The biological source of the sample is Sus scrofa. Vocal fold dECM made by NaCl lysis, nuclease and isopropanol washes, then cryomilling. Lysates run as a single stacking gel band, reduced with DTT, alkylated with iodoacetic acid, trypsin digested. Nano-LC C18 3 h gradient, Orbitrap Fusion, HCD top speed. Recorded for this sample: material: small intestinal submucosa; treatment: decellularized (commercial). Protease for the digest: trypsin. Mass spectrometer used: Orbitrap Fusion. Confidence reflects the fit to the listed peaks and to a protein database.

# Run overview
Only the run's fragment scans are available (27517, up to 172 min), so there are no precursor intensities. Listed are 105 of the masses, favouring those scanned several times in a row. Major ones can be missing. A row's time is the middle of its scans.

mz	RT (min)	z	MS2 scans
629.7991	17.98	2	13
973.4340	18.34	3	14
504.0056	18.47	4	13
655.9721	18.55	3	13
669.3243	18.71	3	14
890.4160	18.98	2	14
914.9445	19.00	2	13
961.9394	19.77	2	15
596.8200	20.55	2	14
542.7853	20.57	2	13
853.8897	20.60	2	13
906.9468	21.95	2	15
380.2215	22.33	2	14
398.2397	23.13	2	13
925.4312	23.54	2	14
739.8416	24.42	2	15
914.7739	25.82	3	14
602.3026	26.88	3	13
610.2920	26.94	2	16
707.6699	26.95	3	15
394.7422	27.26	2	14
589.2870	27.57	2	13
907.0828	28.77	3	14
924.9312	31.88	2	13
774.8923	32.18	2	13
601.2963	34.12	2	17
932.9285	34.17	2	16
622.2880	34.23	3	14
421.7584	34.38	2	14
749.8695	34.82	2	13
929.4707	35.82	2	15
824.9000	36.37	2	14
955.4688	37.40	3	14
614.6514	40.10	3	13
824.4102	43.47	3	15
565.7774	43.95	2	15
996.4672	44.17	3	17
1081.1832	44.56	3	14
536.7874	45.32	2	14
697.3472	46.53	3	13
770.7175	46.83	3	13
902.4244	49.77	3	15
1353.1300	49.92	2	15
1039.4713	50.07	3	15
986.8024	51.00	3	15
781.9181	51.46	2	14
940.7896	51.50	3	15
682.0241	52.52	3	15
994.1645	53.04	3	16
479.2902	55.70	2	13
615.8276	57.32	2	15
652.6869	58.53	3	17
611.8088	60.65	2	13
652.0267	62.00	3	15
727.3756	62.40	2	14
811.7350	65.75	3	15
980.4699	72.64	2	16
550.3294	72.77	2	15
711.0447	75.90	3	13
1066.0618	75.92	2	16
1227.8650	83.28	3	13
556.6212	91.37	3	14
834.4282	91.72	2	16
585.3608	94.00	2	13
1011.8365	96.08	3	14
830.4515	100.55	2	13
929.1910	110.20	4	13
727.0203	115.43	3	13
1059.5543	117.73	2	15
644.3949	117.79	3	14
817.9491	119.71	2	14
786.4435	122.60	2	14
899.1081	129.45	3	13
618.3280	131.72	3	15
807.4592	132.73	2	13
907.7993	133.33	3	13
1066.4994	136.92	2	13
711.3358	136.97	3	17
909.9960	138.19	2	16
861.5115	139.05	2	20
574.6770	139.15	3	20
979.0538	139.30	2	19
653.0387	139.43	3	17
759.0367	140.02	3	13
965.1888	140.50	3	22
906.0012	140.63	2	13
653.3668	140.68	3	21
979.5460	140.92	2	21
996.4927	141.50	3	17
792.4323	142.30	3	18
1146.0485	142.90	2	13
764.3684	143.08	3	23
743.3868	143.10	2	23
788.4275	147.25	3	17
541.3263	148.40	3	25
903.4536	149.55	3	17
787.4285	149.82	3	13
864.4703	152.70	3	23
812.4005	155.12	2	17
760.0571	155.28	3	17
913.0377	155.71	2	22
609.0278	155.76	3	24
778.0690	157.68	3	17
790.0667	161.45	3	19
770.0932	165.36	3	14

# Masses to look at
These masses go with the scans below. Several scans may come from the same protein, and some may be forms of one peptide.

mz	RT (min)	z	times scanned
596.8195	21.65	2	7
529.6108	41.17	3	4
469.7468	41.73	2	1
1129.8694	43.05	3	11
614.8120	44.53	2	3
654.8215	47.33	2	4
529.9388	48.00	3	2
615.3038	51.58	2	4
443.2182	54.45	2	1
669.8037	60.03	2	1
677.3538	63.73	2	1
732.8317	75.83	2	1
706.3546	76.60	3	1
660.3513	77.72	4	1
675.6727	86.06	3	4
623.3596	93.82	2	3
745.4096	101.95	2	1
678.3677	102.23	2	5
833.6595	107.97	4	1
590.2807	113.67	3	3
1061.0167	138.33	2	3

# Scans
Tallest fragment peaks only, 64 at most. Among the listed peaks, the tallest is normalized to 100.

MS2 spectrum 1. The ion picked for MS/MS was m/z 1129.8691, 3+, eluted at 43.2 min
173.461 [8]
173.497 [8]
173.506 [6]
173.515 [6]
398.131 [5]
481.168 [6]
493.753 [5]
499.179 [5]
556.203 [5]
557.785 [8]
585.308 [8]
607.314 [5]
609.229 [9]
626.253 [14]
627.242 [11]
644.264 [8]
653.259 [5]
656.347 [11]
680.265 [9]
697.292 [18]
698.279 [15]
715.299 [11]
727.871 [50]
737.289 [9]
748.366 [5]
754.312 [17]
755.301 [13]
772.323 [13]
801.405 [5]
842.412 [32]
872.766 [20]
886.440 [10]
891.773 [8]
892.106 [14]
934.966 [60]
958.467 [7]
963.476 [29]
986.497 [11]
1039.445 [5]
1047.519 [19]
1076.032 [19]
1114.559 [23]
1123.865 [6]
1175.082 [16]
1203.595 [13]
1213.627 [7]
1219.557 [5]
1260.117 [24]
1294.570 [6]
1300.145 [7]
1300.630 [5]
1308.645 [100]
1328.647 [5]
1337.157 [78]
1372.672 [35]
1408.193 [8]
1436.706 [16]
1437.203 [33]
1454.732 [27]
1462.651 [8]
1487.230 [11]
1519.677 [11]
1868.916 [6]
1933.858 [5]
Rank 1: not identified

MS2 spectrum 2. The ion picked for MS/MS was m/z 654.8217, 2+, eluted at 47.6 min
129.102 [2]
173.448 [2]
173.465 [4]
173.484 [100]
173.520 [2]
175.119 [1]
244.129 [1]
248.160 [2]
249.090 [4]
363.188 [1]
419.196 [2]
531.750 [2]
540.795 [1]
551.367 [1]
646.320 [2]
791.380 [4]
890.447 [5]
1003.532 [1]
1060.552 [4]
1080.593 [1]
Rank 1: M[Oxidation]TGLVDEAIDTK
Est. probability: 99%
Protein: Vinculin (VCL, P26234)
Fragment annotation: 129.102 (y1-H2O) | 248.160 (y2) | 249.090 (b2) | 363.188 (y3) | 419.196 (b4) | 791.380 (y7) | 890.447 (y8) | 1003.532 (y9) | 1060.552 (y10)

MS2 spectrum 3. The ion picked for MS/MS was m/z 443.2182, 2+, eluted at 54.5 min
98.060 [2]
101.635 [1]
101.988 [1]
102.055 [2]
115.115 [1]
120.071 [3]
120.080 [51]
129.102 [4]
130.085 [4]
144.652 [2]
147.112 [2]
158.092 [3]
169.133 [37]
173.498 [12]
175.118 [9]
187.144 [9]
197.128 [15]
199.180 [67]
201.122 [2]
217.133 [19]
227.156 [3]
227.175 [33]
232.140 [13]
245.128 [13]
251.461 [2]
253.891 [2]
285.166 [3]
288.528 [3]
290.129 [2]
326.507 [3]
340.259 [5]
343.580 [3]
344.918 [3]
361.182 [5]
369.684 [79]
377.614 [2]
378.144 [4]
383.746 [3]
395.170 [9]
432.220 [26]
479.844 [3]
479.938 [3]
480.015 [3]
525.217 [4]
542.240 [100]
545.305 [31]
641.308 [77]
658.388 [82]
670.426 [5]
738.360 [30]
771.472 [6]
Rank 1: FPVFM[Dioxidation]GR
Est. probability: 90%
Protein: Serpin domain-containing protein (A0A8D1YTQ7)
Fragment annotation: 120.080 (immonium F) | 158.092 (y1-NH3) | 169.133 (internal PV-CO) | 175.118 (y1) | 197.128 (internal PV) | 217.133 (a2) | 232.140 (y2) | 245.128 (b2) | 369.684 (y6++) | 378.144 (y3-NH3) | 395.170 (y3) | 525.217 (y4-NH3) | 542.240 (y4) | 641.308 (y5) | 738.360 (y6)

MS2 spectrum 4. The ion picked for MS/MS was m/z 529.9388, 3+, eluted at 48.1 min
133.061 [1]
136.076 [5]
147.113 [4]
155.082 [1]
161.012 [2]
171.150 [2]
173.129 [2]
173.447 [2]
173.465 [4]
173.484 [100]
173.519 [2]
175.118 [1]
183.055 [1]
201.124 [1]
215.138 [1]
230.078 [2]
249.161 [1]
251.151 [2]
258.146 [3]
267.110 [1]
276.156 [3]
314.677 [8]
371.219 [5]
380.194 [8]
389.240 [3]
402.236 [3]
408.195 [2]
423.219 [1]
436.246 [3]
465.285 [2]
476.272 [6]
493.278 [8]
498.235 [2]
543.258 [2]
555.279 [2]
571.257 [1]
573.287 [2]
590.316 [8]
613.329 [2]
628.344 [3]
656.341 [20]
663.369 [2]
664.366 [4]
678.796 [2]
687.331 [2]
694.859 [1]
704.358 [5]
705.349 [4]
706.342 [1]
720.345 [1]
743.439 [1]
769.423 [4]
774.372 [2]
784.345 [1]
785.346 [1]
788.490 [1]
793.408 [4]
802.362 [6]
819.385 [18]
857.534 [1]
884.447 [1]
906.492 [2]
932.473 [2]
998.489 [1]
Rank 1: LEHLYLN[Deamidated]NNSIEK
Est. probability: 90%
Not ruled out: LEHLYLNN[Deamidated]NSIEK (5%)
The site of the modification is ambiguous.
Protein: Proline and arginine rich end leucine rich repeat protein (PRELP, A0A8D0N186)
Fragment annotation (best match): 136.076 (immonium Y) | 147.113 (y1) | 215.138 (a2) | 258.146 (y2-H2O) | 276.156 (y2) | 380.194 (b3) | 389.240 (y3) | 465.285 (a4) | 476.272 (y4) | 493.278 (b4) | 543.258 (internal EHLY) | 573.287 (y5-NH3) | 590.316 (y5) | 628.344 (a5) | 656.341 (b5) | 687.331 (y6-NH3) | 704.358 (y6) | 769.423 (b6) | 802.362 (y7-NH3) | 819.385 (y7) | 884.447 (b7) | 932.473 (y8) | 998.489 (b8)

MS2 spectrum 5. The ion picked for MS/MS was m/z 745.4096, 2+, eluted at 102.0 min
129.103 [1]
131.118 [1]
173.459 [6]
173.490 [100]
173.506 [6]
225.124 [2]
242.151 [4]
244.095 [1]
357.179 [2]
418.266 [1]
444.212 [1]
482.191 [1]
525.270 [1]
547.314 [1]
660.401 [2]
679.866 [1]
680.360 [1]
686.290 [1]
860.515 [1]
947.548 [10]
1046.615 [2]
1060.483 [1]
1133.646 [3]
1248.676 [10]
Rank 1: IQDSVSTVIEALSK
Est. probability: 99%
Protein: Peroxisomal multifunctional enzyme type 2 (A0A8D1VGU5)
Fragment annotation: 129.103 (y1-H2O) | 225.124 (b2-NH3) | 242.151 (b2) | 357.179 (b3) | 418.266 (y4) | 444.212 (b4) | 525.270 (b5-H2O) | 547.314 (y5) | 660.401 (y6) | 679.866 (y13-H2O++) | 680.360 (y13-NH3++) | 860.515 (y8) | 947.548 (y9) | 1046.615 (y10) | 1133.646 (y11) | 1248.676 (y12)

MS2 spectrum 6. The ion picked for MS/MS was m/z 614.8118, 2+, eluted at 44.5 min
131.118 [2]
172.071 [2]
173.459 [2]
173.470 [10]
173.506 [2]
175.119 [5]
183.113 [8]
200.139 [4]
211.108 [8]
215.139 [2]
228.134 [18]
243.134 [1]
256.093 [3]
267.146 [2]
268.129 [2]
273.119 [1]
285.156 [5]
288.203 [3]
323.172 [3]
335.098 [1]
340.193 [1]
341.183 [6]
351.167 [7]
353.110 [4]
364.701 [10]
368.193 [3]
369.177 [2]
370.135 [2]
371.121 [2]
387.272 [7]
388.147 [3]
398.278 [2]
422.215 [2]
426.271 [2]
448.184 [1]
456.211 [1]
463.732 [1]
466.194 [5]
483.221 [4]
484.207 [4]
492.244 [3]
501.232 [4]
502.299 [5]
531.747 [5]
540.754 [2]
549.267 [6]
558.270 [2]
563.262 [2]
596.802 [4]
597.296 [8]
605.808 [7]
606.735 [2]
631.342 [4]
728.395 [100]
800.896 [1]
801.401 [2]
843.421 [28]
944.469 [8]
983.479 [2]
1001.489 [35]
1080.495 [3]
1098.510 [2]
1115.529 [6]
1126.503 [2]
Rank 1: LNGTDPEDVIR
Est. probability: 99%
Protein: Myosin regulatory light polypeptide 9 (MYL9, P29269)
Fragment annotation: 172.071 (internal NG) | 175.119 (y1) | 200.139 (a2) | 211.108 (b2-NH3) | 228.134 (b2) | 267.146 (b3-H2O) | 268.129 (b3-NH3) | 273.119 (internal NGT) | 285.156 (b3) | 288.203 (y2) | 364.701 (y6++) | 368.193 (b4-H2O) | 369.177 (b4-NH3) | 387.272 (y3) | 388.147 (internal NGTD) | 422.215 (y7++) | 463.732 (y8-H2O++) | 483.221 (b5-H2O) | 484.207 (b5-NH3) | 492.244 (y9-H2O++) | 501.232 (b5) | 502.299 (y4) | 549.267 (y10-H2O++) | 558.270 (y10++) | 605.808 (precursor-H2O++) | 631.342 (y5) | 728.395 (y6) | 843.421 (y7) | 944.469 (y8) | 983.479 (y9-H2O) | 1001.489 (y9) | 1098.510 (y10-NH3) | 1115.529 (y10)

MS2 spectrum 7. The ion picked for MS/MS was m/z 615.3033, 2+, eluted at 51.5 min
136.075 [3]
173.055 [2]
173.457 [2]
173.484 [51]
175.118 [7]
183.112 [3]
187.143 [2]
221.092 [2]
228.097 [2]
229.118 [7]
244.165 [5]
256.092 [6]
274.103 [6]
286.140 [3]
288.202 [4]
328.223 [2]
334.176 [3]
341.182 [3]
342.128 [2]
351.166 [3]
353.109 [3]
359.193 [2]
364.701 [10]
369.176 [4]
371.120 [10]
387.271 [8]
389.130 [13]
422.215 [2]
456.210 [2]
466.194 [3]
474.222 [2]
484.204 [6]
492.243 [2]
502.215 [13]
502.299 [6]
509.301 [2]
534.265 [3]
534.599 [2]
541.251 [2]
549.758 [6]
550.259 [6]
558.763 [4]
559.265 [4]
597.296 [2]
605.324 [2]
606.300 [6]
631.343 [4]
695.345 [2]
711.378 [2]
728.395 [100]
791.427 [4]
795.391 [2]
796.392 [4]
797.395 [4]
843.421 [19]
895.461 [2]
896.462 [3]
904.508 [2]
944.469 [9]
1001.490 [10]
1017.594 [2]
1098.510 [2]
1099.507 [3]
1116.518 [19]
Against scan 6, the neutral mass is about 0.98 Da heavier. Recurring here: that scan's y4, y5, y6, y6++, y7, y7++, y8 and y9. Shifted by that mass, divided by the ion's charge: scan 6's b2 to 229.118, b3 to 286.140, b5 to 502.215, y10 to 1116.518, y10++ to 558.763.
Rank 1: LN[Deamidated]GTDPEDVIR
Est. probability: 99%
Protein: Myosin regulatory light polypeptide 9 (MYL9, P29269)
Fragment annotation: 173.055 (internal N[Deamidated]G) | 175.118 (y1) | 229.118 (b2) | 256.092 (internal N[Deamidated]GT-H2O) | 274.103 (internal N[Deamidated]GT) | 286.140 (b3) | 288.202 (y2) | 342.128 (internal DPE) | 364.701 (y6++) | 369.176 (b4-H2O) | 387.271 (y3) | 389.130 (internal N[Deamidated]GTD) | 422.215 (y7++) | 474.222 (a5) | 484.204 (b5-H2O) | 492.243 (y9-H2O++) | 502.215 (b5) | 502.299 (y4) | 549.758 (y10-H2O++) | 550.259 (y10-H2O++ isotope) | 558.763 (y10++) | 559.265 (y10++ isotope) | 606.300 (precursor-H2O++) | 631.343 (y5) | 728.395 (y6) | 843.421 (y7) | 944.469 (y8) | 1001.490 (y9) | 1098.510 (y10-H2O) | 1116.518 (y10)

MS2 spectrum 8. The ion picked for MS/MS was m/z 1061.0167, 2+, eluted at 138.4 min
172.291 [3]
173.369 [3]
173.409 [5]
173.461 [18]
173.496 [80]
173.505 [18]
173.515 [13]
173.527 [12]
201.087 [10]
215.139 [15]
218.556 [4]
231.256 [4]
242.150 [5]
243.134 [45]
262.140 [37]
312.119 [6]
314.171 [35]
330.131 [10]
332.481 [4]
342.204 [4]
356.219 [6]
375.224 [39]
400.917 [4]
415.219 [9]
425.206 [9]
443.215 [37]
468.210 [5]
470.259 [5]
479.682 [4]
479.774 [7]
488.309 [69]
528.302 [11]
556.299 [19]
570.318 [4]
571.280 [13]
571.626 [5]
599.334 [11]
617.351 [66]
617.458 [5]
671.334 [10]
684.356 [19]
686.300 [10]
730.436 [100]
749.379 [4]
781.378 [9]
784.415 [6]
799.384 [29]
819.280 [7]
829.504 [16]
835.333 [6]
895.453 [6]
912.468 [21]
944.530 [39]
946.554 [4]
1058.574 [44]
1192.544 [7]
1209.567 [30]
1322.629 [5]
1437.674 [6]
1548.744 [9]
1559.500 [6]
Rank 1: IEAELQDIC[Trioxidation]NDVLELLDK
Est. probability: 90%
Protein: 14-3-3 protein beta/alpha (A0A480LG53)
Fragment annotation: 201.087 (internal EA) | 215.139 (a2) | 242.150 (internal LQ) | 243.134 (b2) | 262.140 (y2) | 312.119 (internal EAE-H2O) | 314.171 (b3) | 330.131 (internal EAE) | 342.204 (internal VLE) | 356.219 (internal LEL) | 375.224 (y3) | 415.219 (a4) | 425.206 (b4-H2O) | 443.215 (b4) | 470.259 (internal LQDI) | 488.309 (y4) | 528.302 (a5) | 556.299 (b5) | 599.334 (y5-H2O) | 617.351 (y5) | 684.356 (b6) | 730.436 (y6) | 781.378 (b7-H2O) | 799.384 (b7) | 829.504 (y7) | 912.468 (b8) | 944.530 (y8) | 1058.574 (y9) | 1192.544 (y10-NH3) | 1209.567 (y10) | 1437.674 (y12)

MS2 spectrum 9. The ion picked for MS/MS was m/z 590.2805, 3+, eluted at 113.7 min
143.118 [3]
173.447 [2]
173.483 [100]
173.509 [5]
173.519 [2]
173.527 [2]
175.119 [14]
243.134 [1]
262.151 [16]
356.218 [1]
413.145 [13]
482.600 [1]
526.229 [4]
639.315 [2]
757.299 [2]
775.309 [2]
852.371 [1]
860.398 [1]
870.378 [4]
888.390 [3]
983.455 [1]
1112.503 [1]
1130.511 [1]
Rank 1: GLGTDEDSLIEIIC[Trioxidation]SR
Est. probability: 40%
Not ruled out: other (60%)
Protein: Annexin A2 (ANXA2, P19620), if the peptide is right
Fragment annotation: 143.118 (a2) | 175.119 (y1) | 262.151 (y2) | 356.218 (internal LIE) | 413.145 (y3) | 526.229 (y4) | 639.315 (y5) | 757.299 (b8-H2O) | 775.309 (b8) | 860.398 (a9) | 870.378 (b9-H2O) | 888.390 (b9) | 1112.503 (b11-H2O)

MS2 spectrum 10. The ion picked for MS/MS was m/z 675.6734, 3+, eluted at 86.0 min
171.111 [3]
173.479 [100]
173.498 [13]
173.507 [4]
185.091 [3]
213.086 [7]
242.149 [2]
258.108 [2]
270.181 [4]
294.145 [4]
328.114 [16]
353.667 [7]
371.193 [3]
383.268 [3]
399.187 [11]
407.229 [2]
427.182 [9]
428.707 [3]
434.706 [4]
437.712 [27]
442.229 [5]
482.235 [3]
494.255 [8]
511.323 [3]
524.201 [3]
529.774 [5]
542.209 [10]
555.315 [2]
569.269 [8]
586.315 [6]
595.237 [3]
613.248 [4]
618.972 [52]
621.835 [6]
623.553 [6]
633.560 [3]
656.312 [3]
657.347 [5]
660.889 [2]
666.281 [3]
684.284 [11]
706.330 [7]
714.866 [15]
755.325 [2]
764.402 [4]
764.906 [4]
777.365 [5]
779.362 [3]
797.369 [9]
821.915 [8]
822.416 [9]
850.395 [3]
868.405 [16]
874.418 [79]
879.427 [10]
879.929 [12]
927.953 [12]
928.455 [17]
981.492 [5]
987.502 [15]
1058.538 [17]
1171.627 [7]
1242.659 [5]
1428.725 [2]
Rank 1: GIPDDVDAALALPAHSYSGR
Est. probability: 99%
Protein: Vitronectin (VTN, P48819)
Fragment annotation: 171.111 (b2) | 185.091 (internal PD-CO) | 213.086 (internal PD) | 258.108 (internal DAA) | 328.114 (internal PDD) | 353.667 (y6++) | 371.193 (internal DAAL) | 427.182 (internal PDDV) | 428.707 (y8-H2O++) | 437.712 (y8++) | 482.235 (y4) | 494.255 (y9++) | 529.774 (y10++) | 542.209 (internal PDDVD) | 569.269 (y5) | 586.315 (y11++) | 613.248 (internal PDDVDA) | 618.972 (y18+++) | 621.835 (y12++) | 657.347 (y13++) | 706.330 (y6) | 714.866 (y14++) | 764.402 (y15++) | 764.906 (y15++ isotope) | 777.365 (y7) | 821.915 (y16++) | 822.416 (y16++ isotope) | 874.418 (y8) | 879.427 (y17++) | 879.929 (y17++ isotope) | 927.953 (y18++) | 928.455 (y18++ isotope) | 987.502 (y9) | 1058.538 (y10) | 1171.627 (y11) | 1242.659 (y12) | 1428.725 (y14)

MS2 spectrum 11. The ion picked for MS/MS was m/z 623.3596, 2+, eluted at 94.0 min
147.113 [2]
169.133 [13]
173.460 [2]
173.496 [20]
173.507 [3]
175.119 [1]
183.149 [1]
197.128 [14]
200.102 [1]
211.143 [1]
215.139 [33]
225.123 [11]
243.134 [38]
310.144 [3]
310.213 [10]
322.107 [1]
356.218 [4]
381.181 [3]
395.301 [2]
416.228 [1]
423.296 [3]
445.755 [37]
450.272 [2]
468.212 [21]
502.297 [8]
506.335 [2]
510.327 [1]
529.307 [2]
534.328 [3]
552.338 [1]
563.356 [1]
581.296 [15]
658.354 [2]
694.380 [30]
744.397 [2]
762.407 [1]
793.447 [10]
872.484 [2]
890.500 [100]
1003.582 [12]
Rank 1: ELLPVLISAM[Dioxidation]K
Est. probability: 90%
Protein: Vinculin (VCL, P26234)
Fragment annotation: 147.113 (y1) | 169.133 (internal PV-CO) | 183.149 (internal LP-CO) | 197.128 (internal PV) | 211.143 (internal LP) | 215.139 (a2) | 225.123 (b2-H2O) | 243.134 (b2) | 310.144 (y2) | 310.213 (internal LPV) | 322.107 (internal SAM[Dioxidation]) | 356.218 (b3) | 381.181 (y3) | 423.296 (internal LLPV) | 445.755 (y8++) | 468.212 (y4) | 502.297 (y9++) | 510.327 (internal PVLIS) | 534.328 (b5-H2O) | 552.338 (b5) | 581.296 (y5) | 694.380 (y6) | 793.447 (y7) | 872.484 (y8-H2O) | 890.500 (y8) | 1003.582 (y9)

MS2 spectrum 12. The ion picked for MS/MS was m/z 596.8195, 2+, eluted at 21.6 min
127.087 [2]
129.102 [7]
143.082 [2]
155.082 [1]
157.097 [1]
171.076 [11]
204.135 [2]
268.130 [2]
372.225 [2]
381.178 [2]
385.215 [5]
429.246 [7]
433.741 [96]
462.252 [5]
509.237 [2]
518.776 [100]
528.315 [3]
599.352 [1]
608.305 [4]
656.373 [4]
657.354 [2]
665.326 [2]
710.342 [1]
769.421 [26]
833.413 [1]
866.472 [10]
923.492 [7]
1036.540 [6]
Rank 1: none found

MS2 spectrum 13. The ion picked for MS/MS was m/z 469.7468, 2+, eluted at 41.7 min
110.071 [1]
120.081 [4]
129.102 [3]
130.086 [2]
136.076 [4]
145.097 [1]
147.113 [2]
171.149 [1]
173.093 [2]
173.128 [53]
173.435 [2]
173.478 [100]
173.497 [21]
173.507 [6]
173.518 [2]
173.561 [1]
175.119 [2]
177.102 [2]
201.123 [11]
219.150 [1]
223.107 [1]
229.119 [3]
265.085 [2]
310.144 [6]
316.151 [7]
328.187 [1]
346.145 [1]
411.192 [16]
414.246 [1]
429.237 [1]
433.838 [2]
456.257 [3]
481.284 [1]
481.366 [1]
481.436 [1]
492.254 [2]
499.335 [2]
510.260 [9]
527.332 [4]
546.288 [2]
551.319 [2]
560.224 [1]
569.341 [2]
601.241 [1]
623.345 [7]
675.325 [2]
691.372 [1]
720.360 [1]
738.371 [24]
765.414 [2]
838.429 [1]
Rank 1: SLDLVTM[Dioxidation]K
Est. probability: 90%
Protein: Septin 11 (SEPTIN11, A0A8D1KWE4)
Fragment annotation: 129.102 (y1-H2O) | 130.086 (y1-NH3) | 147.113 (y1) | 173.128 (a2) | 201.123 (b2) | 229.119 (internal LD) | 265.085 (internal TM[Dioxidation]) | 310.144 (y2) | 316.151 (b3) | 328.187 (internal DLV) | 411.192 (y3) | 429.237 (b4) | 492.254 (y4-H2O) | 510.260 (y4) | 623.345 (y5) | 720.360 (y6-H2O) | 738.371 (y6)

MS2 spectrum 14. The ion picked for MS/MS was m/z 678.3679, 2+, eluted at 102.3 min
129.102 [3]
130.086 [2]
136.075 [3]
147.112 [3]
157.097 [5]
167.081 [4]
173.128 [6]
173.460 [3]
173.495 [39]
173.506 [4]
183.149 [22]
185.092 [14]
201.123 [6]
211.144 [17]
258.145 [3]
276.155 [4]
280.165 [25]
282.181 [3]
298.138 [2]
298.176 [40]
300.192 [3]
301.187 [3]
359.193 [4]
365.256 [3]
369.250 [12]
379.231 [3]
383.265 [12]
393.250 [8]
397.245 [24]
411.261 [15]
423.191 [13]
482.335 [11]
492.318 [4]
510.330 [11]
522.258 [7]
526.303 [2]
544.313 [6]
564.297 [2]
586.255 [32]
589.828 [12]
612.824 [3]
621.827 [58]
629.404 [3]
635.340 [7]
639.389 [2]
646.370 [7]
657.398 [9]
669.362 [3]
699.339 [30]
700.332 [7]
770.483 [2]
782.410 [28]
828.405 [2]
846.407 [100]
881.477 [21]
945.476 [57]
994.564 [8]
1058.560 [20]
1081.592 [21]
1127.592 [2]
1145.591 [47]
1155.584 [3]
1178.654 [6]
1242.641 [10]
Rank 1: LPSLVFLYM[Oxidation]EK
Est. probability: 99%
Protein: Proline and arginine rich end leucine rich repeat protein (PRELP, A0A8D0N186)
Fragment annotation: 129.102 (y1-H2O) | 130.086 (y1-NH3) | 136.075 (immonium Y) | 147.112 (y1) | 157.097 (internal PS-CO) | 167.081 (internal PS-H2O) | 173.128 (internal SL-CO) | 183.149 (a2) | 185.092 (internal PS) | 201.123 (internal SL) | 211.144 (b2) | 258.145 (y2-H2O) | 276.155 (y2) | 280.165 (b3-H2O) | 282.181 (internal SLV-H2O) | 298.176 (b3) | 300.192 (internal SLV) | 359.193 (y3-CH4SO) | 383.265 (a4) | 393.250 (b4-H2O) | 397.245 (internal PSLV) | 411.261 (b4) | 423.191 (y3) | 482.335 (a5) | 492.318 (b5-H2O) | 510.330 (b5) | 522.258 (y4-CH4SO) | 544.313 (internal PSLVF) | 564.297 (y9-H2O++) | 586.255 (y4) | 589.828 (y10-CH4SO++) | 612.824 (y10-H2O++) | 621.827 (y10++) | 629.404 (a6) | 635.340 (y5-CH4SO) | 639.389 (b6-H2O) | 646.370 (precursor-CH4SO++) | 657.398 (b6) | 669.362 (precursor-H2O++) | 699.339 (y5) | 770.483 (b7) | 782.410 (y6-CH4SO) | 828.405 (y6-H2O) | 846.407 (y6) | 881.477 (y7-CH4SO) | 945.476 (y7) | 994.564 (y8-CH4SO) | 1058.560 (y8) | 1081.592 (y9-CH4SO) | 1145.591 (y9) | 1178.654 (y10-CH4SO) | 1242.641 (y10)

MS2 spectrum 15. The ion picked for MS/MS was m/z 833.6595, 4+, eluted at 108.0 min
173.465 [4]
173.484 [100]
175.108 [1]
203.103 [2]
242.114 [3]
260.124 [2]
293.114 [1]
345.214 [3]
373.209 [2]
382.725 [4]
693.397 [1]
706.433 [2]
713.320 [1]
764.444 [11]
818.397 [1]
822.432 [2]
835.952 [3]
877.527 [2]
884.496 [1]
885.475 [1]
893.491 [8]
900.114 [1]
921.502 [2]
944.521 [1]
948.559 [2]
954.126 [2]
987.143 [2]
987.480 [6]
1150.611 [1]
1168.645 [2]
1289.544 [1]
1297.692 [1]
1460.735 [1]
Rank 1: EHFFDRGYYEVTPPTLVQTQVEGGATLFK at M+2
Est. probability: 55%
Not ruled out: EHFFDRGYYEVTPPTLVQ[Deamidated]TQVEGGATLFK at M+1 (5%); other (40%)
A deamidated peptide is hard to tell from a heavier isotope of the unmodified one.
Protein: Asparagine--tRNA ligase, cytoplasmic (NARS1, A0A4X1U3D2), if the peptide is right
Fragment annotation (best match): 693.397 (y7) | 713.320 (b11-H2O++) | 822.432 (y8) | 835.952 (y16-H2O++) | 884.496 (y17-H2O++) | 885.475 (y24+++) | 893.491 (y17++) | 921.502 (y9) | 1150.611 (y11)

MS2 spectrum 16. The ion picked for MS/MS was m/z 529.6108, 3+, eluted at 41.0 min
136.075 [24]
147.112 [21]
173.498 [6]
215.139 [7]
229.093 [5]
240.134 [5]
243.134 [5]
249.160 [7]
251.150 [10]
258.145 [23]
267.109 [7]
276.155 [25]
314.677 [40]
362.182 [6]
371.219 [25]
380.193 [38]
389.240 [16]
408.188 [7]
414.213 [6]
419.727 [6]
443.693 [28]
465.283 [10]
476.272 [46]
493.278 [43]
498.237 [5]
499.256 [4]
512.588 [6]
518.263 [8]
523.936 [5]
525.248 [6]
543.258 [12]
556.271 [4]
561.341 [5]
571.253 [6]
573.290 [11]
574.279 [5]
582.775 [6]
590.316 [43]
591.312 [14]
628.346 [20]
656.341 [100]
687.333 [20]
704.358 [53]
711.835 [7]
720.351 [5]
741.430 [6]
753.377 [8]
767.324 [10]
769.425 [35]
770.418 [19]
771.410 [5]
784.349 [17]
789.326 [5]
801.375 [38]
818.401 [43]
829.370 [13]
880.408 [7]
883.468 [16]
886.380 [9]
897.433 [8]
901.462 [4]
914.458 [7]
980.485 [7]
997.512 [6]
Against scan 4, this peptide measures about 0.98 Da lighter. Recurring here: scan 4's b5, b6, y1, y2, y3, y4, y5 and y6. Moved by the same mass: that scan's b7 to 883.468, b8 to 997.512, y7 to 818.401.
Rank 1: LEHLYLNNNSIEK
Est. probability: 99%
Protein: Proline and arginine rich end leucine rich repeat protein (PRELP, A0A8D0N186)
Fragment annotation: 136.075 (immonium Y) | 147.112 (y1) | 215.139 (a2) | 229.093 (internal NN) | 243.134 (b2) | 251.150 (internal HL) | 258.145 (y2-H2O) | 267.109 (internal EH) | 276.155 (y2) | 362.182 (b3-H2O) | 380.193 (b3) | 389.240 (y3) | 414.213 (internal HLY) | 465.283 (a4) | 476.272 (y4) | 493.278 (b4) | 499.256 (b8++) | 523.936 (precursor-NH3+++) | 543.258 (internal EHLY) | 573.290 (y5-NH3) | 590.316 (y5) | 628.346 (a5) | 656.341 (b5) | 687.333 (y6-NH3) | 704.358 (y6) | 741.430 (a6) | 769.425 (b6) | 801.375 (y7-NH3) | 818.401 (y7) | 883.468 (b7) | 914.458 (y8-NH3) | 980.485 (b8-NH3) | 997.512 (b8)

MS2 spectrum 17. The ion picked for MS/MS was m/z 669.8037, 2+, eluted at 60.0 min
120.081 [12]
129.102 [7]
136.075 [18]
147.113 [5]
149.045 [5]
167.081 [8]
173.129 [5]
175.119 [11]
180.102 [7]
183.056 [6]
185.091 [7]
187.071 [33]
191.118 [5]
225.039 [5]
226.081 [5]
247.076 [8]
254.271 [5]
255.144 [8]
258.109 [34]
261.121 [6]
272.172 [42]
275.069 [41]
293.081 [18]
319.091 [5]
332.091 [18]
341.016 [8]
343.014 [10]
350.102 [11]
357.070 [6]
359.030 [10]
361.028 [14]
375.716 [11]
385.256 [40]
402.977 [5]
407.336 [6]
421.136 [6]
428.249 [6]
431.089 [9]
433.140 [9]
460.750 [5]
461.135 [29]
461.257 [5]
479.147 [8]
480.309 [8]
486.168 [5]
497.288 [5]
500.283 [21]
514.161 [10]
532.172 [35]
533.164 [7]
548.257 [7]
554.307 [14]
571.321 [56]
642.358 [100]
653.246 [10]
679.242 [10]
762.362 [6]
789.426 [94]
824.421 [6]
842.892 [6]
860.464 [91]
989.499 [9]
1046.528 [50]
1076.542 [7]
Rank 1: EM[Dioxidation]GEAFAADIPR
Est. probability: 90%
Protein: AP-2 complex subunit alpha (AP2A1, A0A4X1VX70)
Fragment annotation: 120.081 (immonium F) | 175.119 (y1) | 187.071 (internal GE) | 255.144 (y2-NH3) | 258.109 (internal GEA) | 272.172 (y2) | 275.069 (b2-H2O) | 293.081 (b2) | 332.091 (b3-H2O) | 350.102 (b3) | 385.256 (y3) | 421.136 (internal M[Dioxidation]GEA) | 461.135 (b4-H2O) | 479.147 (b4) | 500.283 (y4) | 532.172 (b5-H2O) | 571.321 (y5) | 642.358 (y6) | 679.242 (b6-H2O) | 789.426 (y7) | 860.464 (y8) | 989.499 (y9) | 1046.528 (y10)

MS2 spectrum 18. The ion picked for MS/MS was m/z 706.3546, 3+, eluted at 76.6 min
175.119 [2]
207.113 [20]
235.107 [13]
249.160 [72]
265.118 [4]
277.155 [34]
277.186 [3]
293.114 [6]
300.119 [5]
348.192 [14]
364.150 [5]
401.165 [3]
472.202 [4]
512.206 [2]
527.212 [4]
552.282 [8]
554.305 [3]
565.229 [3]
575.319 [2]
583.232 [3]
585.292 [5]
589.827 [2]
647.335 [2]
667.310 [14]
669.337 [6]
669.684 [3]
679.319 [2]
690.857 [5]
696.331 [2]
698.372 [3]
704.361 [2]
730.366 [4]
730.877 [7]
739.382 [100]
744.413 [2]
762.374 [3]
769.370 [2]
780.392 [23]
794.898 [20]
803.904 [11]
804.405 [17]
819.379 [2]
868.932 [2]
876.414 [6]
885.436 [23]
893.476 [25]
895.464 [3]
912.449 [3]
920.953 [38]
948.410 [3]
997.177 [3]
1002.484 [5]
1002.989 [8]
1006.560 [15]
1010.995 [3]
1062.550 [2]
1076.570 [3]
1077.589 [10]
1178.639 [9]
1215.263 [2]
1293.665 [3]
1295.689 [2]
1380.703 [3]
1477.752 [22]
Rank 1: LYAYEPSDTALLLDNM[Dioxidation]KK
Est. probability: 90%
Protein: Anterior gradient 2, protein disulphide isomerase family member (AGR2, A0A8W4FA10)
Fragment annotation: 207.113 (internal YA-CO) | 235.107 (internal YA) | 249.160 (a2) | 265.118 (internal YE-CO) | 277.155 (b2) | 293.114 (internal YE) | 300.119 (internal PSD) | 348.192 (b3) | 364.150 (internal AYE) | 401.165 (internal PSDT) | 472.202 (internal PSDTA) | 527.212 (internal YAYE) | 552.282 (y4) | 585.292 (internal PSDTAL) | 589.827 (y10++) | 647.335 (y11++) | 667.310 (y5) | 690.857 (y12++) | 739.382 (y13++) | 762.374 (y6-H2O) | 780.392 (y6) | 794.898 (y14-H2O++) | 803.904 (y14++) | 804.405 (y14++ isotope) | 885.436 (y15++) | 893.476 (y7) | 920.953 (y16++) | 1002.484 (y17++) | 1002.989 (y17++ isotope) | 1006.560 (y8) | 1077.589 (y9) | 1178.639 (y10) | 1293.665 (y11) | 1380.703 (y12) | 1477.752 (y13)

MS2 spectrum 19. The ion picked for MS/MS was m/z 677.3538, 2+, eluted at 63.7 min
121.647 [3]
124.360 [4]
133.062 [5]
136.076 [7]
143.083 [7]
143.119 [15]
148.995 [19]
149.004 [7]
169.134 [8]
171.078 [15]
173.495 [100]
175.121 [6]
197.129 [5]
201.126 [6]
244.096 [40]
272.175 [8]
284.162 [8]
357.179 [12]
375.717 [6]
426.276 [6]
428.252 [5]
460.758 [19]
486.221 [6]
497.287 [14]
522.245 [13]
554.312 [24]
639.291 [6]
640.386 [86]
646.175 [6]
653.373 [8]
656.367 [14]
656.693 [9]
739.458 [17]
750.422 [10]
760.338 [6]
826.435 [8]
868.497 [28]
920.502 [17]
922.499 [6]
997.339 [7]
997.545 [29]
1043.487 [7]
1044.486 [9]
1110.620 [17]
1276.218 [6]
Rank 1: N[Deamidated]QLEEVPSALPR
Est. probability: 70%
Not ruled out: NQ[Deamidated]LEEVPSALPR (25%)
The site of the modification is ambiguous.
Protein: Proline and arginine rich end leucine rich repeat protein (PRELP, A0A8D0N186)
Fragment annotation (best match): 175.121 (y1) | 244.096 (b2) | 272.175 (y2) | 284.162 (internal VPS) | 357.179 (b3) | 486.221 (b4) | 640.386 (y6) | 739.458 (y7) | 868.497 (y8) | 997.545 (y9) | 1110.620 (y10)

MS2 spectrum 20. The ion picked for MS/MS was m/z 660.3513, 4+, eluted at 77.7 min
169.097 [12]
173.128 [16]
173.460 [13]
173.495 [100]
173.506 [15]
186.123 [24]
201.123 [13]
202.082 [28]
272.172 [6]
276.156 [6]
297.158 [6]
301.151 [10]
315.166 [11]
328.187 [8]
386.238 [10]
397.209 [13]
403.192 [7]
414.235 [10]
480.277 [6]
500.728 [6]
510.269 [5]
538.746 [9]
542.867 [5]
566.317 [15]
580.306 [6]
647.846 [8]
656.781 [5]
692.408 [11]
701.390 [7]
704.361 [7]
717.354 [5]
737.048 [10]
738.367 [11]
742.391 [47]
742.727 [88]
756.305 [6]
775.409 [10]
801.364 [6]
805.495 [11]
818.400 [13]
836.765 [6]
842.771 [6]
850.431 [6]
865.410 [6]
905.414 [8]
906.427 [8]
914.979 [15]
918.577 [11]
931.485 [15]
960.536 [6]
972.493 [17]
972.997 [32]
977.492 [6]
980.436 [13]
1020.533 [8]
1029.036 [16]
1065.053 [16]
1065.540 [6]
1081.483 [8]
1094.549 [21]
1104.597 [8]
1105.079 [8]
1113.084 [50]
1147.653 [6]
Relative to scan 16, the neutral mass is about 1051.57 Da heavier. Recurring here: that scan's y2, y6 and y7.
Rank 1: ISNVPAIN[Deamidated]NKLEHLYLNNNSIEK
Est. probability: 85%
Not ruled out: ISNVPAINN[Deamidated]KLEHLYLNNNSIEK (10%)
The site of the modification is ambiguous.
Protein: Proline and arginine rich end leucine rich repeat protein (PRELP, A0A8D0N186)
Fragment annotation (best match): 173.128 (a2) | 201.123 (b2) | 276.156 (y2) | 297.158 (b3-H2O) | 301.151 (internal SNV) | 315.166 (b3) | 386.238 (a4) | 397.209 (b4-NH3) | 414.235 (b4) | 704.361 (y6) | 742.391 (y19+++) | 742.727 (y19+++ isotope) | 775.409 (y20+++) | 818.400 (y7) | 914.979 (y15++) | 931.485 (y8) | 972.493 (y16++) | 972.997 (y16++ isotope) | 1020.533 (y17-NH3++) | 1029.036 (y17++) | 1094.549 (y9) | 1113.084 (y19++) | 1147.653 (b11-H2O)

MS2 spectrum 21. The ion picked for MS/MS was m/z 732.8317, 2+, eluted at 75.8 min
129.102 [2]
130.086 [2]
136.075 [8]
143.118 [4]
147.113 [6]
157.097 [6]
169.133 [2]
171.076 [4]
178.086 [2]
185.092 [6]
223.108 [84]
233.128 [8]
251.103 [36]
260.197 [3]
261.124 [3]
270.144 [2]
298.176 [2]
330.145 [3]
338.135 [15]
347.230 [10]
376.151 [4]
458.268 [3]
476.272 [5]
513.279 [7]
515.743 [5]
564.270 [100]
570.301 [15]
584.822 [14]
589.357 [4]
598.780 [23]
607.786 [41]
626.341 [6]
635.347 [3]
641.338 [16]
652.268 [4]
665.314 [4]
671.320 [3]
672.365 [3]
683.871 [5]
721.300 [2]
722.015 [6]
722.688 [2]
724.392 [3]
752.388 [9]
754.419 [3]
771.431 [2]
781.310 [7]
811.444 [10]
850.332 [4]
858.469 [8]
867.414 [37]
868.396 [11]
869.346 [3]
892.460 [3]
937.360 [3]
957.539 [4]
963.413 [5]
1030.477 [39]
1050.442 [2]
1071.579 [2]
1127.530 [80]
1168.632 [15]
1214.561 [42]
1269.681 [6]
Rank 1: SYSPYDM[Dioxidation]LESIK
Est. probability: 90%
Protein: Annexin A2 (ANXA2, P19620)
Fragment annotation: 129.102 (y1-H2O) | 130.086 (y1-NH3) | 136.075 (immonium Y) | 147.113 (y1) | 157.097 (internal SP-CO) | 185.092 (internal SP) | 223.108 (a2) | 233.128 (internal PY-CO) | 251.103 (b2) | 260.197 (y2) | 261.124 (internal PY) | 338.135 (b3) | 347.230 (y3) | 376.151 (internal PYD) | 476.272 (y4) | 515.743 (y8++) | 564.270 (y9++) | 589.357 (y5) | 598.780 (y10-H2O++) | 607.786 (y10++) | 652.268 (internal PYDM[Dioxidation]L) | 752.388 (y6) | 781.310 (internal PYDM[Dioxidation]LE) | 867.414 (y7) | 1030.477 (y8) | 1127.530 (y9) | 1214.561 (y10)

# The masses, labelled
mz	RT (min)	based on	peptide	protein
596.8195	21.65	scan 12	no label	-
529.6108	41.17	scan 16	LEHLYLNNNSIEK	PRELP
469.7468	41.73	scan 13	SLDLVTM[Dioxidation]K	SEPTIN11
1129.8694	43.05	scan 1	no label	-
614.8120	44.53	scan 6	LNGTDPEDVIR	MYL9
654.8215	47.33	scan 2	M[Oxidation]TGLVDEAIDTK	VCL
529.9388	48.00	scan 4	LEHLYLN[Deamidated]NNSIEK (site uncertain)	PRELP
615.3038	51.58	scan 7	LN[Deamidated]GTDPEDVIR	MYL9
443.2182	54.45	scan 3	FPVFM[Dioxidation]GR	Serpin domain-containing protein (A0A8D1YTQ7)
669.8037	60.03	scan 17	EM[Dioxidation]GEAFAADIPR	AP2A1
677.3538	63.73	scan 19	N[Deamidated]QLEEVPSALPR (site uncertain)	PRELP
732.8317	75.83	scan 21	SYSPYDM[Dioxidation]LESIK	ANXA2
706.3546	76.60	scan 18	LYAYEPSDTALLLDNM[Dioxidation]KK	AGR2
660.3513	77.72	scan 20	ISNVPAIN[Deamidated]NKLEHLYLNNNSIEK (site uncertain)	PRELP
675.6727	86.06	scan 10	GIPDDVDAALALPAHSYSGR	VTN
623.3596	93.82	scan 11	ELLPVLISAM[Dioxidation]K	VCL
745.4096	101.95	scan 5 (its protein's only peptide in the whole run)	IQDSVSTVIEALSK	Peroxisomal multifunctional enzyme type 2 (A0A8D1VGU5) (rests on one peptide)
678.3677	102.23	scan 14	LPSLVFLYM[Oxidation]EK	PRELP
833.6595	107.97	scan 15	EHFFDRGYYEVTPPTLVQTQVEGGATLFK at M+2 (uncertain)	NARS1, if the peptide is right
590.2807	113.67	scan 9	GLGTDEDSLIEIIC[Trioxidation]SR (only a guess)	ANXA2, if the peptide is right
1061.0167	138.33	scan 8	IEAELQDIC[Trioxidation]NDVLELLDK	14-3-3 protein beta/alpha (A0A480LG53)

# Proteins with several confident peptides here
- Scans 2 and 11: 2 peptides of Vinculin (VCL, P26234). These scans cover residues 200-210 and 710-721 of its 1135 residues.
- Scans 4, 14, 16, 19 and 20: 4 peptides of Proline and arginine rich end leucine rich repeat protein (PRELP, A0A8D0N186). These scans cover residues 191-213 and 345-367 of its 424 residues.